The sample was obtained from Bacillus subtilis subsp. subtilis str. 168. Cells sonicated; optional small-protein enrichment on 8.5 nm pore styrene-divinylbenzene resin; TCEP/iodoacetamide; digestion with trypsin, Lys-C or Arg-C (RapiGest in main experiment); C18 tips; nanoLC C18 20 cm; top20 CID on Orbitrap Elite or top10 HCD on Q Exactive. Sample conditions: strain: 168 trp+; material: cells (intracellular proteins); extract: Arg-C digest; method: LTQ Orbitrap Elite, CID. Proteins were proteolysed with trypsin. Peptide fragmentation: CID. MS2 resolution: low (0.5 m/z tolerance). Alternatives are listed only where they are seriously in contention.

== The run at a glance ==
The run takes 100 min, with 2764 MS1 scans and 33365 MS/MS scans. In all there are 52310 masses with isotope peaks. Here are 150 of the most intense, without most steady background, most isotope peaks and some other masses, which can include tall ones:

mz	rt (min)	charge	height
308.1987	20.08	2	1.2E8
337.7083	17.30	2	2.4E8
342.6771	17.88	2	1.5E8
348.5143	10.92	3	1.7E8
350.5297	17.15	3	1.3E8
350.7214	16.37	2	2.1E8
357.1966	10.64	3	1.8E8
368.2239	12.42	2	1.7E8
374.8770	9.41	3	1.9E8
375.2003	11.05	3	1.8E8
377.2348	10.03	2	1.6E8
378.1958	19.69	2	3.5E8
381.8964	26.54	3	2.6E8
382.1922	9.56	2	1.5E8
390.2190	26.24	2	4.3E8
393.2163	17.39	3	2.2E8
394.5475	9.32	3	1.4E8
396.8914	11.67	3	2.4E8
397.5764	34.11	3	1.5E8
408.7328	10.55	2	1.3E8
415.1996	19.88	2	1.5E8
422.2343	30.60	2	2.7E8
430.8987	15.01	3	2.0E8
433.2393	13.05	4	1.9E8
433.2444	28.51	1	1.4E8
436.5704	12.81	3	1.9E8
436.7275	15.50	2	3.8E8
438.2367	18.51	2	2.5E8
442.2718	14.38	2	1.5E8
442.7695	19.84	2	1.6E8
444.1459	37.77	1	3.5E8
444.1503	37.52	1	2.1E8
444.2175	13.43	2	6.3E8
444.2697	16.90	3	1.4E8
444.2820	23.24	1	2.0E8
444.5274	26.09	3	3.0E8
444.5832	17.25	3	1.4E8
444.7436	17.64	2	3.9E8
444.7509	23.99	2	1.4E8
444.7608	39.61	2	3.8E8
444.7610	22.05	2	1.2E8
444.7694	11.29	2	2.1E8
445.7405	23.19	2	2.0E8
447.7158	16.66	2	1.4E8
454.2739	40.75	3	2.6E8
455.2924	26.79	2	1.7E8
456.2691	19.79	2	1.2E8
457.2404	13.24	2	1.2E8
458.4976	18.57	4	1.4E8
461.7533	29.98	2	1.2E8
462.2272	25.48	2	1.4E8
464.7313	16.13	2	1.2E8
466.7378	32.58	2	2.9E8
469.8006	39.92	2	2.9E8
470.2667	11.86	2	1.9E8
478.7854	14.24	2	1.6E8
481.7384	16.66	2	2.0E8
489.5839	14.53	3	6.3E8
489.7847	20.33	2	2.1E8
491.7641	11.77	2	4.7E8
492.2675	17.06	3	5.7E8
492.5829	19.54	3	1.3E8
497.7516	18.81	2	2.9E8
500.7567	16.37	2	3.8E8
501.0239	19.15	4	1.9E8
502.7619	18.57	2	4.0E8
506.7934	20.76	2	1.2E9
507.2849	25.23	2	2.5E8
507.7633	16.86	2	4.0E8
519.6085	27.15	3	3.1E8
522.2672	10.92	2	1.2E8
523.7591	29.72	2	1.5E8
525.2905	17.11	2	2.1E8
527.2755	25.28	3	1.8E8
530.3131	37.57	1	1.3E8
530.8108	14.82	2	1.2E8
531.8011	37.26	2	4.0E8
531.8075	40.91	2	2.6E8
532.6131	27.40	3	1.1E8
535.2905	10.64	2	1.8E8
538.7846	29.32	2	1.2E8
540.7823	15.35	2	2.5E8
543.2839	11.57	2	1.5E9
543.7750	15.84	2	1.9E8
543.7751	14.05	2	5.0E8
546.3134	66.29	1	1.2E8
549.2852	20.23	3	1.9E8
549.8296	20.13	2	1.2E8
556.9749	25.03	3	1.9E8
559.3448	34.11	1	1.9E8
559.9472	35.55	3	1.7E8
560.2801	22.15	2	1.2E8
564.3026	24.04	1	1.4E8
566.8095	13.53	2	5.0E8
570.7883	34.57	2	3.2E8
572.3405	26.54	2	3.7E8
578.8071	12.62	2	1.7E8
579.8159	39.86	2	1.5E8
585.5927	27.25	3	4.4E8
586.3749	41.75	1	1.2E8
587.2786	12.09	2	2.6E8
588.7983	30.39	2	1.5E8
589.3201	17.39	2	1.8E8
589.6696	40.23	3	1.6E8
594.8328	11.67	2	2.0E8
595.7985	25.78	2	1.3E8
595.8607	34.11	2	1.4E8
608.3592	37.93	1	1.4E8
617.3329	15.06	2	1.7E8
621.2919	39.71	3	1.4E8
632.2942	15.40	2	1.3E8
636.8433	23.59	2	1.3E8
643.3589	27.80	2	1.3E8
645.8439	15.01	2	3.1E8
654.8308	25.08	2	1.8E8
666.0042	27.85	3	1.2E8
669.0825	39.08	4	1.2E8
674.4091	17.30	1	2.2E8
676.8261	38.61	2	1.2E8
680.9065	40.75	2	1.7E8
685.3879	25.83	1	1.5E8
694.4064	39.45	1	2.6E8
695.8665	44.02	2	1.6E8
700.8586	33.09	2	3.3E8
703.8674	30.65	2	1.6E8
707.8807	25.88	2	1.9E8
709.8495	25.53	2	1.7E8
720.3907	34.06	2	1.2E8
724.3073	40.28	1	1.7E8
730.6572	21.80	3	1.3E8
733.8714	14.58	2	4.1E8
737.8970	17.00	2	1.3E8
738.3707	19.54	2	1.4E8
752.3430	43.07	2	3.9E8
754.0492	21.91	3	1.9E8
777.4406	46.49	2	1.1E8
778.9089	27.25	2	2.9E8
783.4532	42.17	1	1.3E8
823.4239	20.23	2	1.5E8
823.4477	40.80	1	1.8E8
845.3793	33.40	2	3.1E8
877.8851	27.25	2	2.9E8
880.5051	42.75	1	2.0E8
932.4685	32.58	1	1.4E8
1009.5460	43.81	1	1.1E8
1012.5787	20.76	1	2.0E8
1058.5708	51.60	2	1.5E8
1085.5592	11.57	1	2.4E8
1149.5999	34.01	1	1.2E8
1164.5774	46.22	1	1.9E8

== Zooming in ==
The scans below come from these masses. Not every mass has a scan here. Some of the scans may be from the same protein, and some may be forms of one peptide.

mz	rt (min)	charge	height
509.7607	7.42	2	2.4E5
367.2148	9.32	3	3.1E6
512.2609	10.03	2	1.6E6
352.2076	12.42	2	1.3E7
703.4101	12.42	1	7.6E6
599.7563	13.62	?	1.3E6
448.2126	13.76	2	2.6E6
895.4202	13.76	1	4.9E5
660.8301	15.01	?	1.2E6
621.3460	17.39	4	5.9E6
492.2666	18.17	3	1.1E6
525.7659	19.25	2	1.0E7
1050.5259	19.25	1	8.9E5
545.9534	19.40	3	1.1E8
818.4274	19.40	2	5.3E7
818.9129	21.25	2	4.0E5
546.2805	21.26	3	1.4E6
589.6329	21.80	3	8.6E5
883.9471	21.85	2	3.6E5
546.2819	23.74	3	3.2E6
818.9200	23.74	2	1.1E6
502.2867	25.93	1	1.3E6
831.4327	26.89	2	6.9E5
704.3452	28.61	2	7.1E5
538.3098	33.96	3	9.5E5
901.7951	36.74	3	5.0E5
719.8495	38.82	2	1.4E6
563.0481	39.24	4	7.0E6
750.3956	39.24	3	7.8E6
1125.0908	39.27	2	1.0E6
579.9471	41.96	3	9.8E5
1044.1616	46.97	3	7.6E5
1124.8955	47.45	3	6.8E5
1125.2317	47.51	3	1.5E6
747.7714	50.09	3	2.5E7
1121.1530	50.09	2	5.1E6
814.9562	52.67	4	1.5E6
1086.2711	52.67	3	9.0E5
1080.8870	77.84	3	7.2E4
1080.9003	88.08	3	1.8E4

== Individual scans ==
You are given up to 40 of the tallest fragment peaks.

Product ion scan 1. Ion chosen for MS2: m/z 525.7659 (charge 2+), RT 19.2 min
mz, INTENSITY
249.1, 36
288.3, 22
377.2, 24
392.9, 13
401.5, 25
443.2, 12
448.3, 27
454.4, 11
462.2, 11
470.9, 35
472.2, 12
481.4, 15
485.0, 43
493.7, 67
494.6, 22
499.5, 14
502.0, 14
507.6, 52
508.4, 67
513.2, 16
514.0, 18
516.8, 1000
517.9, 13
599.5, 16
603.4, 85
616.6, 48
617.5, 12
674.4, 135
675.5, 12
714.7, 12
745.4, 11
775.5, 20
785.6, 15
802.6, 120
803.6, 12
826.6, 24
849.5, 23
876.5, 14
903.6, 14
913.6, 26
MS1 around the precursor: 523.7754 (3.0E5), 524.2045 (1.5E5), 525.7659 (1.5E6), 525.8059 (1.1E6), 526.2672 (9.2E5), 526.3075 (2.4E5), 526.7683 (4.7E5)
Candidates, best first:
1) M(+15.99)TQASDIIR, probability 99%
Identified fragments: 249.1 (b2); 288.3 (y2); 377.2 (b3); 401.5 (y3); 448.3 (b4); 516.8 (p-H2O^2); 603.4 (y5); 674.4 (y6); 675.5 (y6 13C); 802.6 (y7); 803.6 (y7 13C); 876.5 (b8)

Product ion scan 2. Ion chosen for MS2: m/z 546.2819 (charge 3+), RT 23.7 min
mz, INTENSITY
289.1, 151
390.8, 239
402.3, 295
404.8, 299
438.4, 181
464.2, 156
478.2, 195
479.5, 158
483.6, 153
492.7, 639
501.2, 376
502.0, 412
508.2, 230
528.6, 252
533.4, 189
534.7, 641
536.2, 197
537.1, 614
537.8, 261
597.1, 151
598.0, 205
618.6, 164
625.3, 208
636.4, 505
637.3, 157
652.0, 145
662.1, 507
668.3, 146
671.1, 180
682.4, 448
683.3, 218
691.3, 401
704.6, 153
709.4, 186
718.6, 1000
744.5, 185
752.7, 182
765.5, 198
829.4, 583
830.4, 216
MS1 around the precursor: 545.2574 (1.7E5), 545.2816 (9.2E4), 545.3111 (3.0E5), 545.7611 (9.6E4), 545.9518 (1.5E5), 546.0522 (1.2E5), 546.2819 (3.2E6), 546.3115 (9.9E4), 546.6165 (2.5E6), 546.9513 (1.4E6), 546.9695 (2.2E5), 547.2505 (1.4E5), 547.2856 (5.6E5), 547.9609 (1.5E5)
Candidates, best first:
1) TKGTIQN(+0.98)QESFLNR, probability 45%
2) TKGTIQ(+0.98)NQESFLNR, probability 35%
3) TKGTIQNQ(+0.98)ESFLNR, probability 10%
Too few site-determining ions to place the modification firmly.
Identified fragments, taking the likeliest candidate: 289.1 (y2); 402.3 (y3); 501.2 (b9^2 or b5); 618.6 (b11^2); 625.3 (y10^2); 636.4 (y5); 637.3 (y5 13C); 704.6 (y12^2); 744.5 (b7); 765.5 (y6)

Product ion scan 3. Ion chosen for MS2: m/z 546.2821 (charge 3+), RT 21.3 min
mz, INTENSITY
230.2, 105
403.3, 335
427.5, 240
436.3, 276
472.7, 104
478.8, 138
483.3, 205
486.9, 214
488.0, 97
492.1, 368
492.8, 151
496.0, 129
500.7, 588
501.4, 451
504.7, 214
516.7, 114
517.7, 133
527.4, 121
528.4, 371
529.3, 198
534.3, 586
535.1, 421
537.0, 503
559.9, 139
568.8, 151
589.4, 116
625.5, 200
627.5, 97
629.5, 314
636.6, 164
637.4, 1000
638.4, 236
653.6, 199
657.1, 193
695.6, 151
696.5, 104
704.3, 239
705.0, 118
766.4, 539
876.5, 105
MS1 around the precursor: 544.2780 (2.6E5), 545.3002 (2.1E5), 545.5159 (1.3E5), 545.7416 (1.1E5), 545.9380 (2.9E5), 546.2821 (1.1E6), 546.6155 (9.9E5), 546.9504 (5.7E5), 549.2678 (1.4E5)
Candidates, best first:
1) TKGTIQNQESFLN(+0.98)R, probability 95%
Identified fragments: 230.2 (b2); 403.3 (y3); 427.5 (b8-H2O^2); 436.3 (b8^2); 483.3 (b5-H2O); 500.7 (b9^2); 504.7 (y8^2); 559.9 (y9-H2O^2); 568.8 (y9^2); 625.5 (y10^2); 629.5 (b6); 637.4 (y5); 638.4 (y5 13C); 704.3 (y12^2); 766.4 (y6); 876.5 (y7-H2O)

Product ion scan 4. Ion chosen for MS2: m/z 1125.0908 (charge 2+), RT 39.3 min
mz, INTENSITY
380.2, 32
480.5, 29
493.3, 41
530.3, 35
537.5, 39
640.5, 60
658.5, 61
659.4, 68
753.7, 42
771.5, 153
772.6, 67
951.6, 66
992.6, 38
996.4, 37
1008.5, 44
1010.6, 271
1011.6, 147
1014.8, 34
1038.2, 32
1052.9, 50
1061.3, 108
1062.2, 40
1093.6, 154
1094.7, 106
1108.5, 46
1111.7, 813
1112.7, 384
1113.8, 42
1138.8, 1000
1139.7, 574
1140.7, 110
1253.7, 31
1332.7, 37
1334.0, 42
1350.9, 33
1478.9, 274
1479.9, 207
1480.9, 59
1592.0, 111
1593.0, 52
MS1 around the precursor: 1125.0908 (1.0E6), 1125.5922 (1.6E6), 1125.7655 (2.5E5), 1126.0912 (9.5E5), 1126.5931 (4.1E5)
Candidates, best first:
1) FSGGPVIIPKDPRFEEYGLK, probability 90%
Identified fragments: 480.5 (y4); 640.5 (b7-H2O); 658.5 (b7); 753.7 (b8-H2O); 771.5 (b8); 772.6 (b8 13C); 1093.6 (b11-H2O); 1111.7 (b11); 1112.7 (b11 13C); 1138.8 (y9); 1139.7 (y9 13C); 1253.7 (y10); 1478.9 (y12); 1479.9 (y12 13C); 1592.0 (y13); 1593.0 (y13 13C)

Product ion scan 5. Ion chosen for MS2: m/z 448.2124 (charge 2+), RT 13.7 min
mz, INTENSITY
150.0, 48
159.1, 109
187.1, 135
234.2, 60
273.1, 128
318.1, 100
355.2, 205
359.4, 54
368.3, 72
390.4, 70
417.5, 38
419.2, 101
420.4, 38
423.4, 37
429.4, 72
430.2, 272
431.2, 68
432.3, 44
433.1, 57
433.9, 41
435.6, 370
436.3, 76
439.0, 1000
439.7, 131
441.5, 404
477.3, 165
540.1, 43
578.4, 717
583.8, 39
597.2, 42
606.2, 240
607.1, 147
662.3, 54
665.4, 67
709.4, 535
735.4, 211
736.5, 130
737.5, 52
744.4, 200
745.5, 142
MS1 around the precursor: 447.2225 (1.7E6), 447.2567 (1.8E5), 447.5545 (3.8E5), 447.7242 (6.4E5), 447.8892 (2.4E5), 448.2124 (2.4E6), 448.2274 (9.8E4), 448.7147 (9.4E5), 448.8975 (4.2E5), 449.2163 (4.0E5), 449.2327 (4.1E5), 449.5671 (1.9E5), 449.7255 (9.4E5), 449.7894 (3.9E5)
Candidates, best first:
1) DAMTSGVSK, probability 99%
Identified fragments: 159.1 (a2); 187.1 (b2); 234.2 (y2); 318.1 (b3); 355.2 (y7^2); 390.4 (y4); 419.2 (b4); 420.4 (b4 13C); 439.0 (p-H2O^2); 477.3 (y5); 578.4 (y6); 662.3 (b7); 709.4 (y7)

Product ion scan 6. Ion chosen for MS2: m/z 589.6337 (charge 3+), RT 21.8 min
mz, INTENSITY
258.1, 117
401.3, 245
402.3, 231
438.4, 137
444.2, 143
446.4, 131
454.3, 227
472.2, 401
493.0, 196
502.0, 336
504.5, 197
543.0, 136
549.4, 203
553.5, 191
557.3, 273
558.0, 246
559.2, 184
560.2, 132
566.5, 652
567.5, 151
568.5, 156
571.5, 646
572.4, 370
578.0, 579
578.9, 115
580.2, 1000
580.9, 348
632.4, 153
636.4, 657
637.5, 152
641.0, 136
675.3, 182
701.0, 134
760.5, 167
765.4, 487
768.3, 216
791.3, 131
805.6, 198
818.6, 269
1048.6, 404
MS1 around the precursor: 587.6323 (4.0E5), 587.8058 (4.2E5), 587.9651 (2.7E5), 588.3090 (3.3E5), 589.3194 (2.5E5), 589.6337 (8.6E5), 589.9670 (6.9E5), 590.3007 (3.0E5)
Candidates, best first:
1) MTKGTIQNQESFLNR, probability 99%
Identified fragments: 401.3 (b4-NH3); 493.0 (b9-H2O^2); 502.0 (b9^2); 504.5 (y8^2); 549.4 (y4); 557.3 (b10-H2O^2); 566.5 (b10^2); 568.5 (y9^2); 632.4 (b6); 636.4 (y5); 637.5 (y5 13C); 675.3 (y11^2); 760.5 (b7); 765.4 (y6); 768.3 (y13^2); 818.6 (y14^2)

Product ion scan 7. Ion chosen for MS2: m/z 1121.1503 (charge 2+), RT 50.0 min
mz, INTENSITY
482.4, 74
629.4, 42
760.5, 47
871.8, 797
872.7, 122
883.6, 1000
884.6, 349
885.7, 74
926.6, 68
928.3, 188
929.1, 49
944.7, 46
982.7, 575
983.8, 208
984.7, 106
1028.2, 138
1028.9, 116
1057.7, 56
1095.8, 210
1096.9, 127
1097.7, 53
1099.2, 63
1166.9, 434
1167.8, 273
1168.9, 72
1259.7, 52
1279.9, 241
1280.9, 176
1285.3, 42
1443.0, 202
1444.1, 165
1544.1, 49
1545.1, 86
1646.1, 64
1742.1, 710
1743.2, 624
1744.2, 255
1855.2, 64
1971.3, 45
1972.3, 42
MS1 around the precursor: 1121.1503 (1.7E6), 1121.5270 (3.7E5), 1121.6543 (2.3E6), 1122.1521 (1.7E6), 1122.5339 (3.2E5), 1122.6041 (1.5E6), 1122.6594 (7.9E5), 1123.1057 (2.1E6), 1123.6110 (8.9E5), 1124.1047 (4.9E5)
Candidates, best first:
1) SVSLLPTTYIAIVPKSSIVPR, probability 99%
Identified fragments: 482.4 (b5-H2O); 871.8 (y16^2); 883.6 (y8); 884.6 (y8 13C); 928.3 (y17^2); 944.7 (b9-H2O); 982.7 (y9); 983.8 (y9 13C); 1028.2 (y19^2); 1057.7 (b10-H2O); 1095.8 (y10); 1096.9 (y10 13C); 1166.9 (y11); 1167.8 (y11 13C); 1259.7 (b12); 1279.9 (y12); 1280.9 (y12 13C); 1443.0 (y13); 1444.1 (y13 13C); 1544.1 (y14); 1742.1 (y16); 1743.2 (y16 13C); 1855.2 (y17)

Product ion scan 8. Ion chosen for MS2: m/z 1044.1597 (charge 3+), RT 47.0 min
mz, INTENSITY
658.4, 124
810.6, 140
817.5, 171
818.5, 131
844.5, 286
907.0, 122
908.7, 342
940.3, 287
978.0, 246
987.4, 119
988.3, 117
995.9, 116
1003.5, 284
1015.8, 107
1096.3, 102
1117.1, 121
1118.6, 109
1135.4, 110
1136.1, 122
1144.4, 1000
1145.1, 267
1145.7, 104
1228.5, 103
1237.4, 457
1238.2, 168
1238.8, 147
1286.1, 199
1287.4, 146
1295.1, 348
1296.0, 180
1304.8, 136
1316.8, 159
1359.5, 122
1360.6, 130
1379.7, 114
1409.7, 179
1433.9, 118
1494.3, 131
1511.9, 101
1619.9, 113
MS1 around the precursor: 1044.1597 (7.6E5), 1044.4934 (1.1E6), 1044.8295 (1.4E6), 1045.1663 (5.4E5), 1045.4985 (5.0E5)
Candidates, best first:
1) SLLTKDWPSEGTPVWEWDADKGEENIK, probability 90%
Identified fragments: 658.4 (b6); 810.6 (y13^2); 817.5 (y7); 844.5 (b7); 908.7 (y15^2); 987.4 (y17^2); 995.9 (b26^3); 1003.5 (y9); 1118.6 (y10); 1144.4 (y20^2); 1237.4 (y21^2); 1295.1 (y22^2); 1511.9 (b14); 1619.9 (y13)

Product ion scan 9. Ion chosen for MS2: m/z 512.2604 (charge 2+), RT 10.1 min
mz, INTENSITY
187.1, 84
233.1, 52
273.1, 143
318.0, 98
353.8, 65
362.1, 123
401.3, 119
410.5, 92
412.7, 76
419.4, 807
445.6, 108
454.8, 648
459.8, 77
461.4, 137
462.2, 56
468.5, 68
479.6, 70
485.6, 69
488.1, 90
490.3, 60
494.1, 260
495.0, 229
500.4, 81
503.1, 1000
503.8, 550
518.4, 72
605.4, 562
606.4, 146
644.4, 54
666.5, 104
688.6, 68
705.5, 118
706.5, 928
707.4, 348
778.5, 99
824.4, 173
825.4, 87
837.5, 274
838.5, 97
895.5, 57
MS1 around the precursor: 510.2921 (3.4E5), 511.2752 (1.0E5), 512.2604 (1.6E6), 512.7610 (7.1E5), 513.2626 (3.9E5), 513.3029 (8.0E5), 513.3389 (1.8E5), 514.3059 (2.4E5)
Compared with scan 5, this peptide measures about 128.10 Da heavier. The peaks in common include scan 5's b2 and b3. Moved by the same mass: scan 5's y4 to 518.4 (y5 here), y5 to 605.4 (y6 here), y6 to 706.5 (y7 here), y7 to 837.5 (y8 here).
Candidates, best first:
1) DAMTSGVSKK, probability 99%
Identified fragments: 187.1 (b2); 318.0 (b3); 353.8 (y7^2); 401.3 (b4-H2O); 410.5 (y8-H2O^2); 419.4 (y8^2 or b4); 454.8 (y9^2); 461.4 (y4); 462.2 (y4 13C); 488.1 (b5-H2O); 500.4 (y5-H2O); 503.1 (p-H2O^2); 518.4 (y5); 605.4 (y6); 606.4 (y6 13C); 644.4 (b7-H2O); 706.5 (y7); 707.4 (y7 13C); 837.5 (y8); 838.5 (y8 13C)

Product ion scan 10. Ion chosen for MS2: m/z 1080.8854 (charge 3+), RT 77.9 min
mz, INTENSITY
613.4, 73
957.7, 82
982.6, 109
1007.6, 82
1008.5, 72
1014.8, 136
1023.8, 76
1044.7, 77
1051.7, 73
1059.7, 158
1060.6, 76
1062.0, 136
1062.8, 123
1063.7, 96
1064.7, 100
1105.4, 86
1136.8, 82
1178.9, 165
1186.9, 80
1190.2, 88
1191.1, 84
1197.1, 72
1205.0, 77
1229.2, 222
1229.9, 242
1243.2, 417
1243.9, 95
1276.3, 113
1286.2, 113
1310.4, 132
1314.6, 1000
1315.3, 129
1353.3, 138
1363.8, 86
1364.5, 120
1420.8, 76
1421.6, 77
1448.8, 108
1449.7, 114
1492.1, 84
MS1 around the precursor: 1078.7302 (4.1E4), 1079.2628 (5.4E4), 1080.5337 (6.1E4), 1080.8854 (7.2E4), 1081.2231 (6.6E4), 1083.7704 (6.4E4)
Candidates, best first:
1) AEQ(+0.98)ANVGITFSEITLAESGTVVLFSSKDIGR, probability 20%
2) AEQAN(+0.98)VGITFSEITLAESGTVVLFSSKDIGR, probability 5%
Too few site-determining ions to place the modification firmly.
Identified fragments, taking the likeliest candidate: 1062.0 (y20^2); 1105.4 (y21^2); 1178.9 (y22^2); 1229.2 (y23^2); 1286.2 (y24^2); 1314.6 (y25^2); 1363.8 (y26^2); 1420.8 (y27^2); 1448.8 (b28^2 or y14-NH3)

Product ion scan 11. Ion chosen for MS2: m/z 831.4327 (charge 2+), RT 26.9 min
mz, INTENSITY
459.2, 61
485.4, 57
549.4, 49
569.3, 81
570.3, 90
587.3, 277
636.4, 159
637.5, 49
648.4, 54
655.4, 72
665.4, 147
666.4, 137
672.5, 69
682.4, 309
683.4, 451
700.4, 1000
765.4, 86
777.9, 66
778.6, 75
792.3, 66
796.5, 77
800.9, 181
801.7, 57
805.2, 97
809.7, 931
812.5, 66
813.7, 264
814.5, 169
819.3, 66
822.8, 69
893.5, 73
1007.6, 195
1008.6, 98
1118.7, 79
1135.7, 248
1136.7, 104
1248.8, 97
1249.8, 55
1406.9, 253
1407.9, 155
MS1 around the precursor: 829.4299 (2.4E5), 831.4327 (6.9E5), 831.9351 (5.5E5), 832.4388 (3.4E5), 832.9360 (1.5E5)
Relative to scan 6, the neutral mass is about 105.03 Da lighter. The peaks in common include scan 6's y4, y5 and y6. Moved by the same mass: scan 6's b7 to 655.4 (b6 here).
Candidates, best first:
1) (+26.02)-TKGTIQNQESFLNR, probability 85%
Identified fragments: 549.4 (y4); 636.4 (y5); 655.4 (b6); 765.4 (y6); 822.8 (p-H2O^2); 893.5 (y7); 1007.6 (y8); 1118.7 (y9-NH3); 1135.7 (y9); 1136.7 (y9 13C); 1248.8 (y10); 1249.8 (y10 13C); 1406.9 (y12); 1407.9 (y12 13C)

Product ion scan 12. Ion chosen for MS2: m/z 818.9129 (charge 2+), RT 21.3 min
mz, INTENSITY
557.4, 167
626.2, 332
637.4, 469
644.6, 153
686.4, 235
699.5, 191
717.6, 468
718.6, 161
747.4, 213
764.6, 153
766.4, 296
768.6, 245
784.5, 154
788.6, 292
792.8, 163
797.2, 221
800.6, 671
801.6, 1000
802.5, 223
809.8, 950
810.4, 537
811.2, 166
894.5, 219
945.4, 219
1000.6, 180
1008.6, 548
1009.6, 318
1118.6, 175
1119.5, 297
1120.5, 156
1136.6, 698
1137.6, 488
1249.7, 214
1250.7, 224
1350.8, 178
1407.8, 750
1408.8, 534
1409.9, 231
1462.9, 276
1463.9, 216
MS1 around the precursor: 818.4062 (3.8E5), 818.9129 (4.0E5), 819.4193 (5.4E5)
Candidates, best first:
1) TKGTIQNQESFLN(+0.98)R, probability 95%
Identified fragments: 637.4 (y5); 766.4 (y6); 768.6 (y13^2); 809.8 (p-H2O^2); 894.5 (y7); 1000.6 (b9); 1008.6 (y8); 1009.6 (y8 13C); 1118.6 (y9-H2O); 1119.5 (y9-NH3); 1120.5 (y9-NH3 13C); 1136.6 (y9); 1137.6 (y9 13C); 1249.7 (y10); 1350.8 (y11); 1407.8 (y12); 1408.8 (y12 13C); 1462.9 (b13); 1463.9 (b13 13C)

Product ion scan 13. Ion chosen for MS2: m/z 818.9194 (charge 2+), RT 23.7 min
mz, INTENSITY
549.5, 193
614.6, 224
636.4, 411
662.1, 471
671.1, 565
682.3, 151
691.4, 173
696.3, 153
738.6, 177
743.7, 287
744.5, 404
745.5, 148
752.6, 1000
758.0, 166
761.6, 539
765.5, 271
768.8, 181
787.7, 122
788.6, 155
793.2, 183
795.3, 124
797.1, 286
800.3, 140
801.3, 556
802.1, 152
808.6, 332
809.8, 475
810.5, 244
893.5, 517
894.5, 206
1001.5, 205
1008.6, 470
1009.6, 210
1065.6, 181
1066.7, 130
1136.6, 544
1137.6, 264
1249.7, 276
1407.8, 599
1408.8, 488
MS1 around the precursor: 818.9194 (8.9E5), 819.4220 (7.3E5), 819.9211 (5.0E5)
The same precursor as scan 12, but 2 min later. A modification may sit on another residue here, which would move the fragments between the two sites. Shared peaks include that scan's y8, y9, y10, y12 and y13^2.
Candidates, best first:
1) TKGTIQN(+0.98)QESFLNR, probability 85%
2) TKGTIQNQ(+0.98)ESFLNR, probability 10%
Too few site-determining ions to place the modification firmly.
Identified fragments, taking the likeliest candidate: 549.5 (y4); 636.4 (y5); 744.5 (b7); 745.5 (b7 13C); 765.5 (y6); 768.8 (y13^2); 809.8 (p-H2O^2); 893.5 (y7); 894.5 (y7 13C); 1001.5 (b9); 1008.6 (y8); 1009.6 (y8 13C); 1136.6 (y9); 1137.6 (y9 13C); 1249.7 (y10); 1407.8 (y12); 1408.8 (y12 13C)

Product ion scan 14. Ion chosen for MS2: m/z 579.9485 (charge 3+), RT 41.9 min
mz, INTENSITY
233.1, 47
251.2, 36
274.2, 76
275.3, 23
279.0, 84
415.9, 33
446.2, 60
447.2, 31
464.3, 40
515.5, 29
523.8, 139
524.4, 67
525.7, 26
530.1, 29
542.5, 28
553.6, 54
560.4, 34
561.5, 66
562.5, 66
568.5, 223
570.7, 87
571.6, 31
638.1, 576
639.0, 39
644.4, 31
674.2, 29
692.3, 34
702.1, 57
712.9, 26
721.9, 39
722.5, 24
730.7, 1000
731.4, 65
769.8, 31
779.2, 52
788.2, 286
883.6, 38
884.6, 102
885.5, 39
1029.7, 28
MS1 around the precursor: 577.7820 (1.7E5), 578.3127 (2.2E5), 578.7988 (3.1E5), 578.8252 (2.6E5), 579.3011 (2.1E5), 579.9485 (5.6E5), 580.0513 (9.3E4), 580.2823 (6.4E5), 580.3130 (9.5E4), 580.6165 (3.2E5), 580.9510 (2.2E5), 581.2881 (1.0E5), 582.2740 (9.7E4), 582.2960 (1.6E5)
Candidates, best first:
1) YDGQLDSEWEKLVR, probability 99%
Identified fragments: 251.2 (a2); 274.2 (y2); 279.0 (b2); 415.9 (y6^2); 464.3 (b4); 523.8 (y8^2); 638.1 (y10^2); 644.4 (y5); 674.2 (b6-H2O); 692.3 (b6); 702.1 (y11^2); 730.7 (y12^2); 788.2 (y13^2)

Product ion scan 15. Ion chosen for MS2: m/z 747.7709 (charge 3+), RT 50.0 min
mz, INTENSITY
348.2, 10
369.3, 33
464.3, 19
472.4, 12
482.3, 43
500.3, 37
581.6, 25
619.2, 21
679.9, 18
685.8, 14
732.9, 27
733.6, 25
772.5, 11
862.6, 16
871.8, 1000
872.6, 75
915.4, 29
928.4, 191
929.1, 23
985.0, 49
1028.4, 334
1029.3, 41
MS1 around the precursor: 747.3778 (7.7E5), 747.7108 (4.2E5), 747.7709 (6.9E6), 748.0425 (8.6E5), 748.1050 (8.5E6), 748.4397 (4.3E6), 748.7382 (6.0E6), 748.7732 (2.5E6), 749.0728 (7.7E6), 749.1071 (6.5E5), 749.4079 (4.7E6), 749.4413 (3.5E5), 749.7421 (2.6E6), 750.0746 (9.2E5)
Same neutral mass as scan 7, at another charge and at about the same time. Recurring here: that scan's y16^2, y17^2 and y19^2.
Candidates, best first:
1) SVSLLPTTYIAIVPKSSIVPR, probability 90%
Identified fragments: 369.3 (b4-H2O); 482.3 (b5-H2O); 500.3 (b5); 581.6 (y16^3); 619.2 (y17^3); 871.8 (y16^2); 928.4 (y17^2); 1028.4 (y19^2)

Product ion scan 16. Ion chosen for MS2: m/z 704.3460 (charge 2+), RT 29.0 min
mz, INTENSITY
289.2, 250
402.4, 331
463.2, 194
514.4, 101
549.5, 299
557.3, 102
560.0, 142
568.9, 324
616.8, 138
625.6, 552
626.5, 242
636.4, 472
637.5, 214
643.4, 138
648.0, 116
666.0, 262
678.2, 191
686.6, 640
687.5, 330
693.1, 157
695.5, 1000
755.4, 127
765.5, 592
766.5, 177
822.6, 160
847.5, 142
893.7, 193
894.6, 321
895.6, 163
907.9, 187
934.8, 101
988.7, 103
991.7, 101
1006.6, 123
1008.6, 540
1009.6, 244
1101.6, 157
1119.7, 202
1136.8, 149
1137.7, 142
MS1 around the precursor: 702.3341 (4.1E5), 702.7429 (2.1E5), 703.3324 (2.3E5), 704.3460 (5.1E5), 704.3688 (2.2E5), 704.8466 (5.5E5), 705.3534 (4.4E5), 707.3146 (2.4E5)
Compared with scan 12, this peptide measures about 229.13 Da lighter. Shared peaks include that scan's y7, y8 and y9.
Candidates, best first:
1) GTIQNQ(+0.98)ESFLNR, probability 90%
2) GTIQN(+0.98)QESFLNR, probability 5%
Too few site-determining ions to place the modification firmly.
Identified fragments, taking the likeliest candidate: 289.2 (y2); 402.4 (y3); 514.4 (b5); 549.5 (y4); 560.0 (y9-H2O^2); 568.9 (y9^2); 625.6 (y10^2); 636.4 (y5); 637.5 (y5 13C); 643.4 (b6); 695.5 (p-H2O^2); 755.4 (b7-NH3); 765.5 (y6); 766.5 (y6 13C); 894.6 (y7); 895.6 (y7 13C); 1006.6 (b9); 1008.6 (y8); 1009.6 (y8 13C); 1101.6 (b10-H2O); 1136.8 (y9)

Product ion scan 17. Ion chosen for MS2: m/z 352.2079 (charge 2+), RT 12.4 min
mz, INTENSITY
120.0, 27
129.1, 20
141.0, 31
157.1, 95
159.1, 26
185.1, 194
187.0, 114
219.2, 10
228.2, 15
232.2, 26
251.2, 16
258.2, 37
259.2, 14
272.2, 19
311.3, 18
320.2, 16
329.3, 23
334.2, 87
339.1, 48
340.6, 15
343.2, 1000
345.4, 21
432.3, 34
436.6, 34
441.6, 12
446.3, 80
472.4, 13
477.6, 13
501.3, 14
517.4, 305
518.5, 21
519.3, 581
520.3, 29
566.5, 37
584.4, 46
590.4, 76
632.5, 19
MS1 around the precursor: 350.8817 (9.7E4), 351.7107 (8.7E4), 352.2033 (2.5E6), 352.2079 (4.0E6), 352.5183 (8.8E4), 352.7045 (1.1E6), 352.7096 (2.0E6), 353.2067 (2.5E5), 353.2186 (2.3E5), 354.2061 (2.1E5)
Candidates, best first:
1) IASSLGR, probability 95%
Identified fragments: 157.1 (y1-H2O or a2); 185.1 (b2); 232.2 (y2); 343.2 (p-H2O^2); 345.4 (y3); 432.3 (y4); 519.3 (y5); 520.3 (y5 13C); 590.4 (y6)

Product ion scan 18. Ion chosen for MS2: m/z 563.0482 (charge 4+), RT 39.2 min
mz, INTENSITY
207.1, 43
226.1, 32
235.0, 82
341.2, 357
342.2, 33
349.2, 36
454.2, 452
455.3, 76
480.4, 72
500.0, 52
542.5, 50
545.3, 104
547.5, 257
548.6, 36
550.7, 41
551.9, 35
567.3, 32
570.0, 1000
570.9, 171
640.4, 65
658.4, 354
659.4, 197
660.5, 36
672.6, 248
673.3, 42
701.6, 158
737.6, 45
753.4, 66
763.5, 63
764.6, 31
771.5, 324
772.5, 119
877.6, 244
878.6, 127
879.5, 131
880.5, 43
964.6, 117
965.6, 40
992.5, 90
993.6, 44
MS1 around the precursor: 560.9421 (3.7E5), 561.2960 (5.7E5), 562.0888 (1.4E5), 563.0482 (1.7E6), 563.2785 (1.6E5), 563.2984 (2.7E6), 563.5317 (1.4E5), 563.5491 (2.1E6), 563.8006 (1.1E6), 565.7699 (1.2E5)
Same neutral mass as scan 4, at another charge and at about the same time. Recurring here: scan 4's b7, b8 and y4.
Candidates, best first:
1) FSGGPVIIPKDPRFEEYGLK, probability 99%
Identified fragments: 207.1 (a2); 235.0 (b2); 349.2 (b4); 480.4 (y4); 545.3 (b6); 547.5 (b11-H2O^2); 570.0 (y9^2); 640.4 (b7-H2O); 658.4 (b7); 659.4 (b7 13C); 672.6 (y18^3); 701.6 (y19^3); 771.5 (b8); 772.5 (b8 13C)

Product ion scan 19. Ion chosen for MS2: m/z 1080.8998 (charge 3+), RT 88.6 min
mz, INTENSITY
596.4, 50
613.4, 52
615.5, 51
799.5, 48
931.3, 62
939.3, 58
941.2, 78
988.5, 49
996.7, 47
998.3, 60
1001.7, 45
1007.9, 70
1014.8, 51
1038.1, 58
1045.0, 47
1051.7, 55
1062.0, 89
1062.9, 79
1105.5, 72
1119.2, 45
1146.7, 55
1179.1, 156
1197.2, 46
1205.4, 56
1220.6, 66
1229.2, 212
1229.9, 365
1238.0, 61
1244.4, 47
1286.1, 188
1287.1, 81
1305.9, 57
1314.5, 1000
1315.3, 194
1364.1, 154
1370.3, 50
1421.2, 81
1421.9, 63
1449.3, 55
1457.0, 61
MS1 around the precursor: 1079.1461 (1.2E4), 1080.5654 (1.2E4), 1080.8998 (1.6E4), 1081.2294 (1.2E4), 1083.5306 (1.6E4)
Candidates, best first:
1) AEQANVGITFSEITLAESGTVVLFSSKDIGR picked at isotope +1, probability 75%
2) AEQAN(+0.98)VGITFSEITLAESGTVVLFSSKDIGR, probability 15%
Either deamidation, or the instrument picked a heavier isotope.
Identified fragments, taking the likeliest candidate: 596.4 (b6-NH3); 613.4 (b6); 1062.0 (y20^2); 1179.1 (y22^2); 1229.2 (y23^2); 1286.1 (y24^2); 1314.5 (y25^2); 1364.1 (y26^2); 1421.2 (y27^2)

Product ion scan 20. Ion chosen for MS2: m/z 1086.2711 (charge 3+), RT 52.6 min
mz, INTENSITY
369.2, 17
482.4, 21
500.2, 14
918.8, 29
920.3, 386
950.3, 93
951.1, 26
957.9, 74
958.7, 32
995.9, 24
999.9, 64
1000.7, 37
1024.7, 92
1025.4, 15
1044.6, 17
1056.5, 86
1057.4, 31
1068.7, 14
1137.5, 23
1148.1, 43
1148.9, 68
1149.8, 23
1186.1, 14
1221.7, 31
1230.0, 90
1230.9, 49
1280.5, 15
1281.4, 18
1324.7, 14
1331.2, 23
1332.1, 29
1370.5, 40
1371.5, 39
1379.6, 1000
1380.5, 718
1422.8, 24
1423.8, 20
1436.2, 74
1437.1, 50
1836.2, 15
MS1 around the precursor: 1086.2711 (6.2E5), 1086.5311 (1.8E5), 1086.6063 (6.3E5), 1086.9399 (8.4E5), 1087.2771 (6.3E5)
Relative to scan 15, the neutral mass is about 1015.50 Da heavier. Shared peaks include scan 15's b5. Shifted by that mass, divided by the ion's charge: that scan's y16^2 to 1379.6 (y25^2 here), y16^3 to 920.3 (y25^3 here), y17^2 to 1436.2 (y26^2 here), y17^3 to 957.9 (y26^3 here).
Candidates, best first:
1) SVSLLPTTYIAIVPKSSIVPRMTQASDIIR, probability 90%
Identified fragments: 482.4 (b5-H2O); 500.2 (b5); 920.3 (y25^3); 950.3 (y17^2); 957.9 (y26^3); 999.9 (y18^2); 1024.7 (y28^3); 1056.5 (y19^2); 1148.1 (y21^2); 1230.0 (y22^2); 1331.2 (y24^2); 1379.6 (y25^2); 1436.2 (y26^2)

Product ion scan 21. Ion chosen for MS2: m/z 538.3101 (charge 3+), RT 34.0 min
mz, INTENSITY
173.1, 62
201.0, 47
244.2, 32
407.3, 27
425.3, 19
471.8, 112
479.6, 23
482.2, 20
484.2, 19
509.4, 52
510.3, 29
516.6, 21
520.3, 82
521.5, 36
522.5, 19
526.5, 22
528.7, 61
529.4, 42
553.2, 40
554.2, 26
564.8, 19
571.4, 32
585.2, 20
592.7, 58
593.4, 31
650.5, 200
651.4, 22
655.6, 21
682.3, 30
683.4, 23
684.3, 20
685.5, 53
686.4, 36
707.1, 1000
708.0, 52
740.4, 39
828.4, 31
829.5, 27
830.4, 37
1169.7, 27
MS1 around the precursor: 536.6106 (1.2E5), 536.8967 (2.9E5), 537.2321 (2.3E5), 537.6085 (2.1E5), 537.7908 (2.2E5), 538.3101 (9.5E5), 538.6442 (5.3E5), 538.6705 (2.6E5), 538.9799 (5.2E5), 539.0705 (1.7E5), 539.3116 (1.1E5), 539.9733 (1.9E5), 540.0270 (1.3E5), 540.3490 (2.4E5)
Candidates, best first:
1) SLLDEKLKDEVVPK, probability 99%
Identified fragments: 173.1 (a2); 201.0 (b2); 244.2 (y2); 471.8 (y12^3); 520.3 (y9-NH3^2); 571.4 (y5); 650.5 (y11^2); 685.5 (b12^2); 707.1 (y12^2)

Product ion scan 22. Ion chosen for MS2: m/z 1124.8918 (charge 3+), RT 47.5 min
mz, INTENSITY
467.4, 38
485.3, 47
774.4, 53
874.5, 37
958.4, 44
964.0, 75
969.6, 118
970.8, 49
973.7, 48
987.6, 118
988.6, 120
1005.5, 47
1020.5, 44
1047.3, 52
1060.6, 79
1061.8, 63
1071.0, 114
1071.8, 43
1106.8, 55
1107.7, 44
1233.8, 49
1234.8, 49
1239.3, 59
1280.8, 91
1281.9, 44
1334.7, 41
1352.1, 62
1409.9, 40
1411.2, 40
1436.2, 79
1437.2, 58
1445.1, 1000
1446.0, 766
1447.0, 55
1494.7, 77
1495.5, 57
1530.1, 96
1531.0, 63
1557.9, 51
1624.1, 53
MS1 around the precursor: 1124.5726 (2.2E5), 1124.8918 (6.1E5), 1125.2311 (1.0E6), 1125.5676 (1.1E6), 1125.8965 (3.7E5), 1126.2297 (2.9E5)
Candidates, best first:
1) TGGVAVPEWAHQPQYKTLEGYSADDLVTVLK, probability 90%
Identified fragments: 467.4 (b6-H2O); 485.3 (b6); 958.4 (y17^2); 1020.5 (y27^3); 1047.3 (b19^2); 1060.6 (y10); 1061.8 (y10 13C); 1071.0 (y19^2); 1233.8 (b12); 1280.8 (y12); 1281.9 (y12 13C); 1409.9 (y13); 1445.1 (y25^2); 1494.7 (y26^2); 1530.1 (y27^2); 1624.1 (y15)

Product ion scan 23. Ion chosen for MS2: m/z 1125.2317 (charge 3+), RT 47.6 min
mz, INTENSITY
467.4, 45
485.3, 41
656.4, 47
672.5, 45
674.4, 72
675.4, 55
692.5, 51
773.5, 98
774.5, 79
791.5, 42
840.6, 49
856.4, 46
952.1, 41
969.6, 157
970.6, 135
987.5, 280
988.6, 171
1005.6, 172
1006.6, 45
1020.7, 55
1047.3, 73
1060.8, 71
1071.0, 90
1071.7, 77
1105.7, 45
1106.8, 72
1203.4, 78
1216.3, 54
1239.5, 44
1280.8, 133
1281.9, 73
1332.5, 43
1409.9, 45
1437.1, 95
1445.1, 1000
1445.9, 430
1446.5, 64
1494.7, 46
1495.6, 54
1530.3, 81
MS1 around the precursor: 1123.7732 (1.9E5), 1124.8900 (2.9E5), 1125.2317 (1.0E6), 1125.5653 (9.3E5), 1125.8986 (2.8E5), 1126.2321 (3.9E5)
Compared with scan 22, this peptide measures about 1.02 Da heavier. The peaks in common include that scan's y10, y12, y13, y19^2, y25^2, y26^2, y27^2 and y27^3.
Candidates, best first:
1) TGGVAVPEWAHQPQ(+0.98)YKTLEGYSADDLVTVLK, probability 55%
2) TGGVAVPEWAHQ(+0.98)PQYKTLEGYSADDLVTVLK, probability 25%
Too few site-determining ions to place the modification firmly.
Identified fragments, taking the likeliest candidate: 467.4 (b6-H2O); 485.3 (b6); 672.5 (y6); 1020.7 (y27^3); 1060.8 (y10); 1071.0 (y19^2); 1105.7 (b11); 1280.8 (y12); 1281.9 (y12 13C); 1332.5 (y23^2); 1409.9 (y13); 1437.1 (y25-NH3^2); 1445.1 (y25^2); 1494.7 (y26^2); 1530.3 (y27^2)

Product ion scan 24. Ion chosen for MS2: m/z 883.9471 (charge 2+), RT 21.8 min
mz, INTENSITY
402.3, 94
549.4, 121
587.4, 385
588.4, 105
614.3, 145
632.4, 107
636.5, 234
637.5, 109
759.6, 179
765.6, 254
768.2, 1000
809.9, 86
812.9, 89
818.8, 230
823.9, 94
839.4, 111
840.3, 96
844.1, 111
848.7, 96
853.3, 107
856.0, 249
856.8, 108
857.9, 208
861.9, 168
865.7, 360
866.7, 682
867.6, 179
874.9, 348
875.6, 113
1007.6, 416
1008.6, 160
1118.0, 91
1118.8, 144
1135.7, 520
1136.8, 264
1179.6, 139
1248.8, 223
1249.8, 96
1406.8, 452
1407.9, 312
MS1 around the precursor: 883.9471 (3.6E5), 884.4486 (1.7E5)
Same neutral mass as scan 6, at another charge and at about the same time. The peaks in common include that scan's b6, y4, y5, y6, y13^2 and y14^2.
Candidates, best first:
1) MTKGTIQNQESFLNR, probability 99%
Identified fragments: 402.3 (y3); 549.4 (y4); 614.3 (b6-H2O); 632.4 (b6); 636.5 (y5); 637.5 (y5 13C); 765.6 (y6); 768.2 (y13^2); 818.8 (y14^2); 874.9 (p-H2O^2); 1007.6 (y8); 1008.6 (y8 13C); 1135.7 (y9); 1136.8 (y9 13C); 1248.8 (y10); 1249.8 (y10 13C); 1406.8 (y12); 1407.9 (y12 13C)

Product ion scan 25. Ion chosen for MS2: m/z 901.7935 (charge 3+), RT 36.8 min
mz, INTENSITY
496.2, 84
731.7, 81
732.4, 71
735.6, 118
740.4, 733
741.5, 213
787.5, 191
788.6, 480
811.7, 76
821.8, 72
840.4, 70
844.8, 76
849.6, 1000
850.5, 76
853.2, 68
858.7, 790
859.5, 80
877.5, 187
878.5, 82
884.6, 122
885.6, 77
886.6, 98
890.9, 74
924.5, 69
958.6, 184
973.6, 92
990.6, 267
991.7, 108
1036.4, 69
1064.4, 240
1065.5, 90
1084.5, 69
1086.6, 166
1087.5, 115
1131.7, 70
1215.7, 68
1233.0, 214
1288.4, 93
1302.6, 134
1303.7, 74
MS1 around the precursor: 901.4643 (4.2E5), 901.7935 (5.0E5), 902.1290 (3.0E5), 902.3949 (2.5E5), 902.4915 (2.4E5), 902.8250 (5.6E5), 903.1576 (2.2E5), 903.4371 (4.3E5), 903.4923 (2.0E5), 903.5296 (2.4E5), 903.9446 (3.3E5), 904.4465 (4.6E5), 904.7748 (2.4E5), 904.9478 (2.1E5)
Candidates, best first: no peptide assigned

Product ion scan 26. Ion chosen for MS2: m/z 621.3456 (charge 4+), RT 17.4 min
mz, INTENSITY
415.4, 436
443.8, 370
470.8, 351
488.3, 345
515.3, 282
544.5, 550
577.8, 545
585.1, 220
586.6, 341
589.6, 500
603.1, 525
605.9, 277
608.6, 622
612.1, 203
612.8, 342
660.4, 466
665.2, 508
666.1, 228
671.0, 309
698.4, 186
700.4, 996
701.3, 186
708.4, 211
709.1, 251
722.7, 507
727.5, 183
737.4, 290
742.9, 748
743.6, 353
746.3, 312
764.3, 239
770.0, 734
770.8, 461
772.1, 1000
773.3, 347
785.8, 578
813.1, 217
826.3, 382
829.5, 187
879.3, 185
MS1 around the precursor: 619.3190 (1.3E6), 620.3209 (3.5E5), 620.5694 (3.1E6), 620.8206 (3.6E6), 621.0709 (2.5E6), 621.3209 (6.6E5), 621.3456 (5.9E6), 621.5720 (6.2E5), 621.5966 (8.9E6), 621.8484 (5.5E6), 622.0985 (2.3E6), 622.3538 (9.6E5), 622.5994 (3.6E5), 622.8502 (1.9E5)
Candidates, best first: none found

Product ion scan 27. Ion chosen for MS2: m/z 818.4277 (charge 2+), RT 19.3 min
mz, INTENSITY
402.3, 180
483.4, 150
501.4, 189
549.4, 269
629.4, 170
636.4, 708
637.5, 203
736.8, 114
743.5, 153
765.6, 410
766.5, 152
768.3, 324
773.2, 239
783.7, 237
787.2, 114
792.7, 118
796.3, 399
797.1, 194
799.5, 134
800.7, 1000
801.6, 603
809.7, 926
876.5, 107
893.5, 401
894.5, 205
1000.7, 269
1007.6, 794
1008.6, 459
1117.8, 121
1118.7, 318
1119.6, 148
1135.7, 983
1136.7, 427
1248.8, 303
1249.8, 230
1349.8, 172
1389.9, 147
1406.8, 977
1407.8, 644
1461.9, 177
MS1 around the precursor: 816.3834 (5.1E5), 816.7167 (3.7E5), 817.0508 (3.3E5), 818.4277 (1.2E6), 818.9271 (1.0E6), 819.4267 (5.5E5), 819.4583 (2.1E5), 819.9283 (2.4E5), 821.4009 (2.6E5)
Compared with scan 13, this peptide measures about 0.98 Da lighter. Recurring here: scan 13's y4, y5, y6, y7 and y13^2.
Candidates, best first:
1) TKGTIQNQESFLNR, probability 99%
Identified fragments: 402.3 (y3); 483.4 (b5-H2O); 501.4 (b5); 549.4 (y4); 629.4 (b6); 636.4 (y5); 637.5 (y5 13C); 743.5 (b7); 765.6 (y6); 766.5 (y6 13C); 768.3 (y13^2); 809.7 (p-H2O^2); 876.5 (y7-NH3); 893.5 (y7); 894.5 (y7 13C); 1000.7 (b9); 1007.6 (y8); 1008.6 (y8 13C); 1118.7 (y9-NH3); 1119.6 (y9-NH3 13C); 1135.7 (y9); 1136.7 (y9 13C); 1248.8 (y10); 1249.8 (y10 13C); 1349.8 (y11); 1406.8 (y12); 1407.8 (y12 13C); 1461.9 (b13)

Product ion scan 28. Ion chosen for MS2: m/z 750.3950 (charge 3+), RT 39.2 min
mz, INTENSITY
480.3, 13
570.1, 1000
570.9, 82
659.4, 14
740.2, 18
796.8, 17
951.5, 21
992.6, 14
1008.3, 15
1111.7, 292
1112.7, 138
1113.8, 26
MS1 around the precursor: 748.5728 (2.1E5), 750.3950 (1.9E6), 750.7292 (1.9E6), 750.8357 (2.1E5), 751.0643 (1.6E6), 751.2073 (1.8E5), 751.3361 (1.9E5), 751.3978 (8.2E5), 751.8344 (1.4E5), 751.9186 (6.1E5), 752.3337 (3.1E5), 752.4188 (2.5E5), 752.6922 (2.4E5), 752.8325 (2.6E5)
Candidates, best first:
1) FSGGPVIIPKDPRFEEYGLK, probability 90%
Identified fragments: 480.3 (y4); 570.1 (y9^2); 951.5 (y16^2); 1111.7 (b11); 1112.7 (b11 13C)

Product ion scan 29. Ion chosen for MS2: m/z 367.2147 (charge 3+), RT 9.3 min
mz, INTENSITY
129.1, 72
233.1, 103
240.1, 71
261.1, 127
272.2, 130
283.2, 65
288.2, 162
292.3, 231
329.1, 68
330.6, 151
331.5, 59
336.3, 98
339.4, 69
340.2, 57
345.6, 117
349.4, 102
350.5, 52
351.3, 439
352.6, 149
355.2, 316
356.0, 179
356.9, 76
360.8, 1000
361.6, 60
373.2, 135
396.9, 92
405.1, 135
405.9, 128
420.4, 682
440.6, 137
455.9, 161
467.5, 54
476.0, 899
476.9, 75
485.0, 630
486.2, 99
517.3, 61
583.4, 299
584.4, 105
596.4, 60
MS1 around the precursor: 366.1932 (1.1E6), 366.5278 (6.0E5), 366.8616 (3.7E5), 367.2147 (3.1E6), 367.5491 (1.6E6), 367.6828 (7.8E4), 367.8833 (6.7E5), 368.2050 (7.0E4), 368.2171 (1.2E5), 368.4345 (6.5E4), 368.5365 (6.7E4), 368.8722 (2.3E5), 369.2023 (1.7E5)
Candidates, best first:
1) MEKKPLTPR, probability 99%
Identified fragments: 233.1 (a2); 261.1 (b2); 272.2 (y2); 283.2 (y5-H2O^2); 292.3 (y5^2); 355.2 (b6-H2O^2 or y3-H2O); 373.2 (y3); 420.4 (y7^2); 485.0 (y8^2); 517.3 (b4); 583.4 (y5); 584.4 (y5 13C); 596.4 (b5-H2O)

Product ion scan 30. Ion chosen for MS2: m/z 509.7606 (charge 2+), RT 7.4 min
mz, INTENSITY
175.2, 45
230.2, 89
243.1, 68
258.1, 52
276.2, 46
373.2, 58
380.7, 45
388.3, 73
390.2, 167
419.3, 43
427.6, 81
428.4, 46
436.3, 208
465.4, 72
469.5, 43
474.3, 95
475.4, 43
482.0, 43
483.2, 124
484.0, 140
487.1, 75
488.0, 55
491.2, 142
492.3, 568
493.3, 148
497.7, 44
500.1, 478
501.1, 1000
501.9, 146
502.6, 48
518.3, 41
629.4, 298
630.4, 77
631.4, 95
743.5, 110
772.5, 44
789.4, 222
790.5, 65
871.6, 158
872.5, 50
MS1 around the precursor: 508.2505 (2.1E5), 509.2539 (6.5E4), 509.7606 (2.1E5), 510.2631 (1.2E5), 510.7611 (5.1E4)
Compared with scan 27, this peptide measures about 617.33 Da lighter. Recurring here: that scan's b6 and b7. Moved by the same mass: that scan's y7 to 276.2 (y2 here), y8 to 390.2 (y3 here), y9 to 518.3 (y4 here), y10 to 631.4 (y5 here), y12 to 789.4 (y7 here).
Candidates, best first:
1) TKGTIQNQE, probability 99%
Identified fragments: 230.2 (b2); 258.1 (y2-H2O); 276.2 (y2); 373.2 (y3-NH3); 388.3 (b4); 390.2 (y3); 436.3 (b8^2); 501.1 (p-H2O^2); 518.3 (y4); 629.4 (b6); 630.4 (b6 13C); 631.4 (y5); 743.5 (b7); 789.4 (y7); 790.5 (y7 13C); 871.6 (b8); 872.5 (b8 13C)

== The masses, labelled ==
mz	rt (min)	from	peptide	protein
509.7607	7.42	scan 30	TKGTIQNQE	lutC
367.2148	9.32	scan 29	MEKKPLTPR	clpY
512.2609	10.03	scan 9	DAMTSGVSKK	sinR
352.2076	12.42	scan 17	IASSLGR	lutC
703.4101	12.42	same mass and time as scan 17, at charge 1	IASSLGR	lutC
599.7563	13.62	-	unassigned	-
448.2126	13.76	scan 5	DAMTSGVSK	sinR
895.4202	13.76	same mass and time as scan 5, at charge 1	DAMTSGVSK	sinR
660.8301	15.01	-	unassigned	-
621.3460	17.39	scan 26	unassigned	-
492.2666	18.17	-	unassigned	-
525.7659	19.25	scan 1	M(+15.99)TQASDIIR	lutC
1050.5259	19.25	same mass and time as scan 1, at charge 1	M(+15.99)TQASDIIR	lutC
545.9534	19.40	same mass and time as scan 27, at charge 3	TKGTIQNQESFLNR	lutC
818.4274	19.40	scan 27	TKGTIQNQESFLNR	lutC
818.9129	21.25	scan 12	TKGTIQNQESFLN(+0.98)R	lutC
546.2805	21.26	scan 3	TKGTIQNQESFLN(+0.98)R	lutC
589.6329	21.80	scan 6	MTKGTIQNQESFLNR	lutC
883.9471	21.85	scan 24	MTKGTIQNQESFLNR	lutC
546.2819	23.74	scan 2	TKGTIQN(+0.98)QESFLNR (site uncertain)	lutC
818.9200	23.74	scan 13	TKGTIQN(+0.98)QESFLNR (site uncertain)	lutC
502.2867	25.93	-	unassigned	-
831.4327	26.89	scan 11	(+26.02)-TKGTIQNQESFLNR	lutC
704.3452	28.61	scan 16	GTIQNQ(+0.98)ESFLNR (site uncertain)	lutC
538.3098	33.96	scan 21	SLLDEKLKDEVVPK	clpY
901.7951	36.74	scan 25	unassigned	-
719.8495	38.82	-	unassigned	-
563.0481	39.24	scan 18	FSGGPVIIPKDPRFEEYGLK	lutC
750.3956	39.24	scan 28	FSGGPVIIPKDPRFEEYGLK	lutC
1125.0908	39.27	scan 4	FSGGPVIIPKDPRFEEYGLK	lutC
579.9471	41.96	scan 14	YDGQLDSEWEKLVR	sinR
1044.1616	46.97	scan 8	SLLTKDWPSEGTPVWEWDADKGEENIK	lutC
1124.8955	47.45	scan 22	TGGVAVPEWAHQPQYKTLEGYSADDLVTVLK	lutC
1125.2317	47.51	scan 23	TGGVAVPEWAHQPQ(+0.98)YKTLEGYSADDLVTVLK (uncertain)	lutC, if the peptide is right
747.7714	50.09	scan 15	SVSLLPTTYIAIVPKSSIVPR	lutC
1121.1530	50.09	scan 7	SVSLLPTTYIAIVPKSSIVPR	lutC
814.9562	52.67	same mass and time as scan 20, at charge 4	SVSLLPTTYIAIVPKSSIVPRMTQASDIIR	lutC
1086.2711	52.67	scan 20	SVSLLPTTYIAIVPKSSIVPRMTQASDIIR	lutC
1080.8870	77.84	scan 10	AEQ(+0.98)ANVGITFSEITLAESGTVVLFSSKDIGR (only a guess)	lutC, if the peptide is right
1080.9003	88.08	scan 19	AEQANVGITFSEITLAESGTVVLFSSKDIGR picked at isotope +1 (uncertain)	lutC

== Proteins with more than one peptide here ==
- Scans 1, 2, 3, 4, 6, 7, 8, 11, 12, 13, 15, 16, 17, 18, 19, 20, 22, 24, 27, 28 and 30: 12 peptides of Lactate utilization protein C (lutC, O32259). These scans cover residues 1-22, 26-56, 85-131 and 133-193 of its 240 residues. Scans 10 and 23 may belong here too.
- Scans 5, 9 and 14: 3 peptides of HTH-type transcriptional regulator SinR (sinR, P06533). These scans cover residues 70-93 of its 111 residues.
- Scans 21 and 29: 2 peptides of ATP-dependent protease ATPase subunit ClpY (clpY, P39778). These scans cover residues 1-9 and 40-53 of its 467 residues.